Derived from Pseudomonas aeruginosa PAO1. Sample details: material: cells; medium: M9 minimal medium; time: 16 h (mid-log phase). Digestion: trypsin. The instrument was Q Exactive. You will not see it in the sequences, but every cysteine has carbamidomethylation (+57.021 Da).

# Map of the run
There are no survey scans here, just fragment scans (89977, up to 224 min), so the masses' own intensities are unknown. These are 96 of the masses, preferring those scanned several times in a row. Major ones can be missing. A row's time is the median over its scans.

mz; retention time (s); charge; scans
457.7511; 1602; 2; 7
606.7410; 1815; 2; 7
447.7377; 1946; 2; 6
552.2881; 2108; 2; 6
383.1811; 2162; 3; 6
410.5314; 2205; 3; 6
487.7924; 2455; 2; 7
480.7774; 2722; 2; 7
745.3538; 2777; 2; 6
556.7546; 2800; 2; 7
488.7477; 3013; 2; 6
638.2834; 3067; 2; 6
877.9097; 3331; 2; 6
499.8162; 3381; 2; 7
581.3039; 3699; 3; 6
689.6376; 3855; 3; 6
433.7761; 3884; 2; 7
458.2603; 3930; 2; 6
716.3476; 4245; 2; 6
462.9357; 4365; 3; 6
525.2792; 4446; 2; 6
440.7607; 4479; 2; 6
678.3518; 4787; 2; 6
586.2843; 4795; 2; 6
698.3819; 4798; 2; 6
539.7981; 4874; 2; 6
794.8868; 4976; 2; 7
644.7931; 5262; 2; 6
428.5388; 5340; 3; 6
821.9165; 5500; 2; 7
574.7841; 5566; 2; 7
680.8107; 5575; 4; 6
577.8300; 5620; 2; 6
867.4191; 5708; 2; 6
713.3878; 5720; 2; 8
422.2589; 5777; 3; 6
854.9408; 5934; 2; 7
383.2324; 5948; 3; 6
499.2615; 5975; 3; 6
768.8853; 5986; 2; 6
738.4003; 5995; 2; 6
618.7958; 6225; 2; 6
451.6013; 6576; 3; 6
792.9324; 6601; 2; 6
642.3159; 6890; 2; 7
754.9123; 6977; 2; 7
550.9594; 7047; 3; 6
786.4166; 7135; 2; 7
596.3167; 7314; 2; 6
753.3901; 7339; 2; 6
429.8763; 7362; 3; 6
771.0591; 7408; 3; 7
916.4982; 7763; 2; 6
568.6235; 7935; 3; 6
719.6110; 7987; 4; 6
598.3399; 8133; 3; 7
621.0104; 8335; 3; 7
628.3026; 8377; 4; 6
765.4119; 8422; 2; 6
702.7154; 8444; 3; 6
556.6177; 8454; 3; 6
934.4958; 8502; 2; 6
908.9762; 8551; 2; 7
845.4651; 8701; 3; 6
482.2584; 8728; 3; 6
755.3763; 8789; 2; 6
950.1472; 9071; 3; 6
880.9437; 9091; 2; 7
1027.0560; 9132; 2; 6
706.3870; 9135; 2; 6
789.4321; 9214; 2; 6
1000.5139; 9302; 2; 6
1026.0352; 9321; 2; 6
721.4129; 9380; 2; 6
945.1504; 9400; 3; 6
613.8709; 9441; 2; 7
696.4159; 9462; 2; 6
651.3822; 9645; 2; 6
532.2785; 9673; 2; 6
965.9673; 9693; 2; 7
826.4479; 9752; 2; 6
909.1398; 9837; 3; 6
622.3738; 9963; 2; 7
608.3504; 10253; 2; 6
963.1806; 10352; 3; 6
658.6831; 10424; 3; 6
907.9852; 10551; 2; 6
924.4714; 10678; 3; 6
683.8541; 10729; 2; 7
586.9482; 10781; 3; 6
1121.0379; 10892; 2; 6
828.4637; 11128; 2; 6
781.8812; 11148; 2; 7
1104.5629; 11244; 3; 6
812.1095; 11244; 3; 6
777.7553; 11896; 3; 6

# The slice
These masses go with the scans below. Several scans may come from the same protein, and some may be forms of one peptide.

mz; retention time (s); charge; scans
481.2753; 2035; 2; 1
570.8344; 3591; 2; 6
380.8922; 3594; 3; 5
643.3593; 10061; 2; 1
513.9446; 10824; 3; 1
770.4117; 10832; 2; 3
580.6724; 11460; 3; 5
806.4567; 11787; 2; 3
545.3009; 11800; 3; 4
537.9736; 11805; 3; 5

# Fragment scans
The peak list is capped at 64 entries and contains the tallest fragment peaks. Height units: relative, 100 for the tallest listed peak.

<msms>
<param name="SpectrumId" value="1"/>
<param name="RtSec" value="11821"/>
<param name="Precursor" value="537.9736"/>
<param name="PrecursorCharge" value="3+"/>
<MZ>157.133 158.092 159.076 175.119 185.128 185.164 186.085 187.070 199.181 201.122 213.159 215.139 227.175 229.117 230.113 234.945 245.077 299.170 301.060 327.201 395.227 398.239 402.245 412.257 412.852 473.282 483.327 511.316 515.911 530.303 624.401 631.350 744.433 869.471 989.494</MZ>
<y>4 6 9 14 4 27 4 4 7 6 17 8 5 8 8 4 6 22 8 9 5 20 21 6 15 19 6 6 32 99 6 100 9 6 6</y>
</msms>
Putative IDs:
1. VLNALLDEITGALNR - confident, 99%
Fragment assignments:
157.133: int AL-CO
158.092: y_1-NH3
159.076: int TG
175.119: y_1
185.128: int AL
185.164: a_2
186.085: int NA
199.181: int LL-CO
201.122: int LD-CO
213.159: b_2
215.139: int IT
227.175: int LL
229.117: int LD
230.113: int TGA
245.077: int DE
299.170: int LNA
327.201: b_3
398.239: b_4
402.245: y_3
412.257: int LNAL
473.282: y_4
483.327: a_5
511.316: b_5
530.303: y_5
624.401: b_6
631.350: y_6
744.433: y_7

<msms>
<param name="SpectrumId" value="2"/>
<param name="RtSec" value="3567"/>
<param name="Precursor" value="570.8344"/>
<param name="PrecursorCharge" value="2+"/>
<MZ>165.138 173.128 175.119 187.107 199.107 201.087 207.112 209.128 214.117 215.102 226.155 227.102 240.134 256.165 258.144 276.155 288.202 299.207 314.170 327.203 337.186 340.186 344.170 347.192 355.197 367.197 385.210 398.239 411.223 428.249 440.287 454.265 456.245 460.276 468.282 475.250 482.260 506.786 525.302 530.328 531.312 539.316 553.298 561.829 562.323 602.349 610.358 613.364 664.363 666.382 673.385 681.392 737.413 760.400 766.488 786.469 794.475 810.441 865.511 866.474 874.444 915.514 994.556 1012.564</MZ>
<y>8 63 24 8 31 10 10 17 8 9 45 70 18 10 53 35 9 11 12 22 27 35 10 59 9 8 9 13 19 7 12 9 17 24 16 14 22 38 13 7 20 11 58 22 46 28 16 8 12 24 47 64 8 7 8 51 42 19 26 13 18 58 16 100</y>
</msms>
Putative IDs:
1. KPELAAAIAEK - confident, 99%
Fragment assignments:
199.107: int PE-CO
201.087: int AE
209.128: b_2-NH3
214.117: int AAA
226.155: b_2
227.102: int PE
256.165: int LAA
258.144: y_2-H2O
276.155: y_2
314.170: int ELA
327.203: a_3
337.186: b_3-H2O
340.186: int PEL
347.192: y_3
355.197: b_3
385.210: int ELAA
411.223: int PELA
440.287: a_4
460.276: y_4
468.282: b_4
482.260: int PELAA
506.786: y_10^2
531.312: y_5
539.316: b_5
553.298: int PELAAA
561.829: p-H2O^2
562.323: p-NH3^2
602.349: y_6
610.358: b_6
664.363: b_7-NH3
673.385: y_7
681.392: b_7
786.469: y_8
794.475: b_8
865.511: b_9
915.514: y_9
994.556: b_10
1012.564: y_10

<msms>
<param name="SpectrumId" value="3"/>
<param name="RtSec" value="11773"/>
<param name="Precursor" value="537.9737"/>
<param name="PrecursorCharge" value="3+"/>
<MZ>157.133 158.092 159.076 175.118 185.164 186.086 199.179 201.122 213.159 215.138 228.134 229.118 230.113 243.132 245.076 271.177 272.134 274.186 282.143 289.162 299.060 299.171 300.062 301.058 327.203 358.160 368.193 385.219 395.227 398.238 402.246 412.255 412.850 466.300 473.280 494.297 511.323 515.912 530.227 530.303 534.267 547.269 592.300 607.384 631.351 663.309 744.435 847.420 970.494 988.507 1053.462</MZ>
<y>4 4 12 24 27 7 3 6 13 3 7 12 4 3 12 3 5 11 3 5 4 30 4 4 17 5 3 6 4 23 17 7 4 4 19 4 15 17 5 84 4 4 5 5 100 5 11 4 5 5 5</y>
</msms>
The same precursor as scan 1. Shared peaks include that scan's b_4, b_5, y_1, y_3, y_4, y_5, y_6 and y_7.
Putative IDs:
1. VLNALLDEITGALNR - confident, 99%
Fragment assignments:
158.092: y_1-NH3
159.076: int TG
175.118: y_1
185.164: a_2
186.086: int NA
201.122: int LD-CO
213.159: b_2
215.138: int IT
228.134: int LN
229.118: int LD
230.113: int TGA
243.132: int EI
245.076: int DE
272.134: y_2-NH3
289.162: y_2
299.171: int LNA
327.203: b_3
358.160: int LDE
385.219: y_3-NH3
398.238: b_4
402.246: y_3
412.255: int LNAL
473.280: y_4
494.297: b_5-NH3
511.323: b_5
530.303: y_5
607.384: b_6-NH3
631.351: y_6
744.435: y_7
970.494: y_9-H2O
988.507: y_9

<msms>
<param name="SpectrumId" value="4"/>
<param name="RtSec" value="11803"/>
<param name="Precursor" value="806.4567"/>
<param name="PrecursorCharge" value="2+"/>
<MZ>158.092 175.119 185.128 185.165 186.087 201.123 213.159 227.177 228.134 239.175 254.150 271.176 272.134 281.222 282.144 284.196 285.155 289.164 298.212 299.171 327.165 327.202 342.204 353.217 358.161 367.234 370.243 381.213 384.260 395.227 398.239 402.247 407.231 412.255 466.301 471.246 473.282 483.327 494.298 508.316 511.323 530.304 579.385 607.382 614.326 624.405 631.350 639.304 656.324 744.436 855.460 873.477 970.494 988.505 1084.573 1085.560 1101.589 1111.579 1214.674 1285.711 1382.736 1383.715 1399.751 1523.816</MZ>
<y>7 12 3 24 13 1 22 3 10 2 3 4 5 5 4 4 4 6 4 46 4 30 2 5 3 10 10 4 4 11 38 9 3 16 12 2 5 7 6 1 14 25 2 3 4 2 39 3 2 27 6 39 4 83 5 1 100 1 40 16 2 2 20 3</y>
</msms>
The same neutral mass as scan 1, in a different charge state and at about the same time. Recurring here: scan 1's b_5, b_6, y_1, y_3, y_4, y_5, y_6 and y_7.
Putative IDs:
1. VLNALLDEITGALNR - confident, 99%
Fragment assignments:
158.092: y_1-NH3
175.119: y_1
185.128: int AL
185.165: a_2
186.087: int NA
213.159: b_2
227.177: int LL
228.134: int LN
272.134: y_2-NH3
289.164: y_2
298.212: int ALL
299.171: int LNA
327.202: b_3
342.204: int LLD
358.161: int LDE
370.243: a_4
381.213: b_4-NH3
398.239: b_4
402.247: y_3
412.255: int LNAL
471.246: int LLDE
473.282: y_4
483.327: a_5
494.298: b_5-NH3
511.323: b_5
530.304: y_5
607.382: b_6-NH3
614.326: y_6-NH3
624.405: b_6
631.350: y_6
744.436: y_7
855.460: y_8-H2O
873.477: y_8
970.494: y_9-H2O
988.505: y_9
1101.589: y_10
1214.674: y_11
1285.711: y_12
1382.736: y_13-NH3
1399.751: y_13

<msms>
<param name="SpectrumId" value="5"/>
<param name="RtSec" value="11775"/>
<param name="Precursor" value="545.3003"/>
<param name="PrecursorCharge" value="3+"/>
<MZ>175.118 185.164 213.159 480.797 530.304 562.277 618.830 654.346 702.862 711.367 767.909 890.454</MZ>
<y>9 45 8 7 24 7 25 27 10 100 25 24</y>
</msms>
Against scan 3, this peptide measures about 21.98 Da heavier. Recurring here: scan 3's b_2, y_1 and y_5.
Putative IDs:
1. VLNALLDEITGALNR with a sodium ion in place of a proton (+21.982 Da); the site is not settled - probable, 90%
Fragment assignments:
175.118: y_1
185.164: a_2
213.159: b_2
530.304: y_5
618.830: y_11^2
654.346: y_12^2
711.367: y_13^2
767.909: y_14^2
890.454: b_8

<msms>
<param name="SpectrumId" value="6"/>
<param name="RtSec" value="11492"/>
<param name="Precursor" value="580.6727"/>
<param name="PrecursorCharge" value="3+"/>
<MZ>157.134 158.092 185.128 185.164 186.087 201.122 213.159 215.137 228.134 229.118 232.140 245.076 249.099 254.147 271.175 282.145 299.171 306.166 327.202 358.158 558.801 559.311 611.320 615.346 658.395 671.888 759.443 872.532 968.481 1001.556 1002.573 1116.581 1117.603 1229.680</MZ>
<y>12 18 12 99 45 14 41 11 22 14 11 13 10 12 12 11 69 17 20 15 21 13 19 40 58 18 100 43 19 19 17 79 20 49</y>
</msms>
Relative to scan 3, this peptide measures about 128.10 Da heavier. The peaks in common include that scan's b_2 and b_3. Moved by the same mass: scan 3's y_5 to 658.395 (y_6 here), y_6 to 759.443 (y_7 here), y_7 to 872.532 (y_8 here), y_9 to 1116.581 (y_10 here).
Putative IDs:
1. VLNALLDEITGALNRK - confident, 99%
Fragment assignments:
157.134: int AL-CO
158.092: int NA-CO
185.128: int AL
185.164: a_2
186.087: int NA
201.122: int LD-CO
213.159: b_2
215.137: int IT
228.134: int LN
229.118: int LD
245.076: int DE
299.171: int LNA
327.202: b_3
358.158: int LDE
558.801: y_10^2
615.346: y_11^2
658.395: y_6
671.888: y_12^2
759.443: y_7
872.532: y_8
1001.556: y_9
1116.581: y_10
1229.680: y_11

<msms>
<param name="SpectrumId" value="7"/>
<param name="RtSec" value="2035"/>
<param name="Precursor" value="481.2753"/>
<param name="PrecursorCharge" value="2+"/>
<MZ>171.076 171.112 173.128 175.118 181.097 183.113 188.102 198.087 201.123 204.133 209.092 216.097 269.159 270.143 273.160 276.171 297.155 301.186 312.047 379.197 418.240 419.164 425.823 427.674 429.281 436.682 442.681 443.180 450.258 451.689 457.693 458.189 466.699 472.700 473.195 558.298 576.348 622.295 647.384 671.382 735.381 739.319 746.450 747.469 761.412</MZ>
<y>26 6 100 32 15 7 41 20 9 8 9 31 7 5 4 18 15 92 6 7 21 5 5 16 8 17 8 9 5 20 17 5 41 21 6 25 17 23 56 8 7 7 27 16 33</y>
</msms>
Putative IDs:
1. NTVAFKPGK - confident, 99%
Fragment assignments:
188.102: a_2
198.087: b_2-H2O
204.133: y_2
216.097: b_2
297.155: b_3-H2O
301.186: y_3
429.281: y_4
576.348: y_5
647.384: y_6
746.450: y_7

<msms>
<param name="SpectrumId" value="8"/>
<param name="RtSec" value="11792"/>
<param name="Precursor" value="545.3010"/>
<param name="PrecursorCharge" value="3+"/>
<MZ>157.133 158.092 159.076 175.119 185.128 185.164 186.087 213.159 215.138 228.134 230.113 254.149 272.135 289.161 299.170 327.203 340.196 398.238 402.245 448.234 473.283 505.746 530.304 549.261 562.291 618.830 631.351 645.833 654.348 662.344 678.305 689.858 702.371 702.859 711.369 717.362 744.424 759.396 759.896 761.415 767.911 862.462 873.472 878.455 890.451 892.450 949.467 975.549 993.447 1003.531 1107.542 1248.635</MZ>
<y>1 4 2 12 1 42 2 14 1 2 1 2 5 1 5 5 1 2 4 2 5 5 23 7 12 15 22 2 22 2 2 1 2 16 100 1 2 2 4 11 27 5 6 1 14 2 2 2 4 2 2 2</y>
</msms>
The same precursor as scan 5 and at about the same time. Recurring here: that scan's b_2, b_8, y_1, y_5, y_11^2, y_12^2, y_13^2 and y_14^2.
Putative IDs:
1. VLNALLDEITGALNR plus a sodium ion in place of a proton (+21.982 Da), site not determined - probable, 90%
Fragment assignments:
157.133: int AL-CO
158.092: y_1-NH3
159.076: int TG
175.119: y_1
185.128: int AL
185.164: a_2
186.087: int NA
213.159: b_2
215.138: int IT
228.134: int LN
230.113: int TGA
272.135: y_2-NH3
289.161: y_2
299.170: int LNA
327.203: b_3
398.238: b_4
402.245: y_3
473.283: y_4
505.746: y_9^2
530.304: y_5
562.291: y_10^2
618.830: y_11^2
631.351: y_6
645.833: y_12-NH3^2
654.348: y_12^2
702.371: y_13-H2O^2
702.859: y_13-NH3^2
711.369: y_13^2
759.396: y_14-NH3^2
759.896: y_14-NH3^2 iso1
761.415: b_7
767.911: y_14^2
862.462: a_8
873.472: y_8
890.451: b_8

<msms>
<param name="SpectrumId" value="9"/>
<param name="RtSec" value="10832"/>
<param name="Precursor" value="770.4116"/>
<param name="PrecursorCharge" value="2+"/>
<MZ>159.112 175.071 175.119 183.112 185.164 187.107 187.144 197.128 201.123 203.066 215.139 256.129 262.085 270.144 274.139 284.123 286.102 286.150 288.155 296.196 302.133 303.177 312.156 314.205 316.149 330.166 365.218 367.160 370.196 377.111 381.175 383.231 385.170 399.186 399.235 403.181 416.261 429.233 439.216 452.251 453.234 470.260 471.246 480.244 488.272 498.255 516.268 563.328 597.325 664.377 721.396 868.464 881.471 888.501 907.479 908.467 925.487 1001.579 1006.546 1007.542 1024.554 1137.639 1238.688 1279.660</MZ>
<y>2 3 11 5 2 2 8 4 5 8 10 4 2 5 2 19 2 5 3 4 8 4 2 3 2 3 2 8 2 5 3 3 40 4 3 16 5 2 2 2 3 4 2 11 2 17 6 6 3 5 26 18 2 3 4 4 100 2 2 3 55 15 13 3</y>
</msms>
Putative IDs:
1. DSVTLVGFGTFLQR - confident, 99%
Fragment assignments:
159.112: int SV-CO
175.071: a_2
175.119: y_1
183.112: int VT-H2O
187.107: int SV
187.144: int TL-CO
197.128: int TL-H2O
201.123: int VT
203.066: b_2
215.139: int TL
270.144: int SVT-H2O
274.139: a_3
284.123: b_3-H2O
286.150: y_2-NH3
288.155: int SVT
296.196: int VTL-H2O
302.133: b_3
303.177: y_2
314.205: int VTL
385.170: b_4-H2O
399.235: y_3-NH3
403.181: b_4
416.261: y_3
488.272: a_5
498.255: b_5-H2O
516.268: b_5
563.328: y_4
597.325: b_6-H2O
664.377: y_5
721.396: y_6
868.464: y_7
907.479: y_8-H2O
908.467: y_8-NH3
925.487: y_8
1006.546: y_9-H2O
1024.554: y_9
1137.639: y_10
1238.688: y_11

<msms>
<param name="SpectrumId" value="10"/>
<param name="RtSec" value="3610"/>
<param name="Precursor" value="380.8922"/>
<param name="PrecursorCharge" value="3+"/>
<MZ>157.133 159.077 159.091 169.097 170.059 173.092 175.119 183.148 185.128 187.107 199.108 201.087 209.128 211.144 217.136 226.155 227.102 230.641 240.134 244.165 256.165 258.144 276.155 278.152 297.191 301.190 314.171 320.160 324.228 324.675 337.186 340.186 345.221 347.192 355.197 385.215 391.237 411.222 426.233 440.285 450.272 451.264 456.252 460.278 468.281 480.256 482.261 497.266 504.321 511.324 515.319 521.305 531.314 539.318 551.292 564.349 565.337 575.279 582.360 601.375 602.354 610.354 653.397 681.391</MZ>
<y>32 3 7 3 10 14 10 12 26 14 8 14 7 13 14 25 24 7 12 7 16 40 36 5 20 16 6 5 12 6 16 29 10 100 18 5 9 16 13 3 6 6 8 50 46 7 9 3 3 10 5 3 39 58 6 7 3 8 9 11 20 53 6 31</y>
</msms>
The same neutral mass as scan 2, at another charge. Recurring here: that scan's b_5, b_6, b_7, y_2, y_3, y_4, y_5 and y_6.
Putative IDs:
1. KPELAAAIAEK - confident, 99%
Fragment assignments:
157.133: int LA-CO
169.097: b_3-H2O^2
173.092: int AE-CO
185.128: int LA
199.108: int PE-CO
201.087: int AE
209.128: b_2-NH3
226.155: b_2
227.102: int PE
230.641: y_4^2
256.165: int LAA
258.144: y_2-H2O
276.155: y_2
314.171: int ELA
337.186: b_3-H2O
340.186: int PEL
347.192: y_3
355.197: b_3
411.222: int PELA
440.285: a_4
450.272: b_4-H2O
460.278: y_4
468.281: b_4
482.261: int PELAA
511.324: a_5
521.305: b_5-H2O
531.314: y_5
539.318: b_5
582.360: a_6
602.354: y_6
610.354: b_6
653.397: a_7
681.391: b_7

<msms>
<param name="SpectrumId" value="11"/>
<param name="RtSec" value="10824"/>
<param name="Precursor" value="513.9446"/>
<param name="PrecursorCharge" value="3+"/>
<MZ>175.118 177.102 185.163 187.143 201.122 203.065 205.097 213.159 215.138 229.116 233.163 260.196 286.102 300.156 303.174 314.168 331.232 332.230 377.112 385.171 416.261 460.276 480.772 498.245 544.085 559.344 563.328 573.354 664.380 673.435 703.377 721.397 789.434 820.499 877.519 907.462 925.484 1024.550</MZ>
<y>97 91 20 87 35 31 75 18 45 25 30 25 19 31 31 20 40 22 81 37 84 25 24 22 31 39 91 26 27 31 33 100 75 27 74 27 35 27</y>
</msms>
Same neutral mass as scan 9, at another charge and at about the same time. The peaks in common include scan 9's y_1, y_2, y_3, y_4, y_5, y_6, y_8 and y_9.
Putative IDs:
1. DSVTLVGFGTFLQR - confident, 99%
Fragment assignments:
175.118: y_1
203.065: b_2
303.174: y_2
385.171: b_4-H2O
416.261: y_3
563.328: y_4
664.380: y_5
721.397: y_6
925.484: y_8
1024.550: y_9
Likely also present: TCDYIVDTIEALK, charge 3, m/z 514.26; its peaks: y_2 260.196, y_3 331.232, b_3 377.112, y_4 460.276, y_5 573.354, y_7 789.434

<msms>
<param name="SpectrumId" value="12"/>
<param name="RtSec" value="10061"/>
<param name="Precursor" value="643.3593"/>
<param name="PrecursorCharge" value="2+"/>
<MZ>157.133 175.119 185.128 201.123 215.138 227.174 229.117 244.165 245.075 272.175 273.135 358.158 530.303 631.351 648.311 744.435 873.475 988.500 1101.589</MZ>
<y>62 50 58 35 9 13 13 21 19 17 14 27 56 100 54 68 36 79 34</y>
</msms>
Against scan 4, the neutral mass is about 326.19 Da lighter. Shared peaks include scan 4's y_1, y_5, y_6, y_7, y_8, y_9 and y_10. Shifted by that mass: that scan's b_5 to 185.128 (b_2 here).
Putative IDs:
1. ALLDEITGALNR - confident, 99%
Fragment assignments:
157.133: a_2
175.119: y_1
185.128: b_2
201.123: int LD-CO
215.138: int IT
227.174: int LL
229.117: int LD
245.075: int DE
358.158: int LDE
530.303: y_5
631.351: y_6
744.435: y_7
873.475: y_8
988.500: y_9
1101.589: y_10

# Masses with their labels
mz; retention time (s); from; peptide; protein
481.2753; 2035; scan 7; NTVAFKPGK; hupA
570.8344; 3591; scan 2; KPELAAAIAEK; hupA
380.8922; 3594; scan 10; KPELAAAIAEK; hupA
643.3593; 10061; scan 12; ALLDEITGALNR; hupA
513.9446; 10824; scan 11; DSVTLVGFGTFLQR; hupA
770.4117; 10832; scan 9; DSVTLVGFGTFLQR; hupA
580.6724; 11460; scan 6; VLNALLDEITGALNRK; hupA
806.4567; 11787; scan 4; VLNALLDEITGALNR; hupA
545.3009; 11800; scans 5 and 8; VLNALLDEITGALNR with a sodium ion in place of a proton (+21.982 Da); the site is not settled; hupA
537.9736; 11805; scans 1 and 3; VLNALLDEITGALNR; hupA

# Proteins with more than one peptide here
- Scans 1, 2, 3, 4, 5, 6, 7, 8, 9, 10, 11 and 12: 6 peptides of DNA-binding protein HU-alpha (hupA, Q9HTL0). These scans cover residues 3-13, 24-53 and 75-83 of its 90 residues.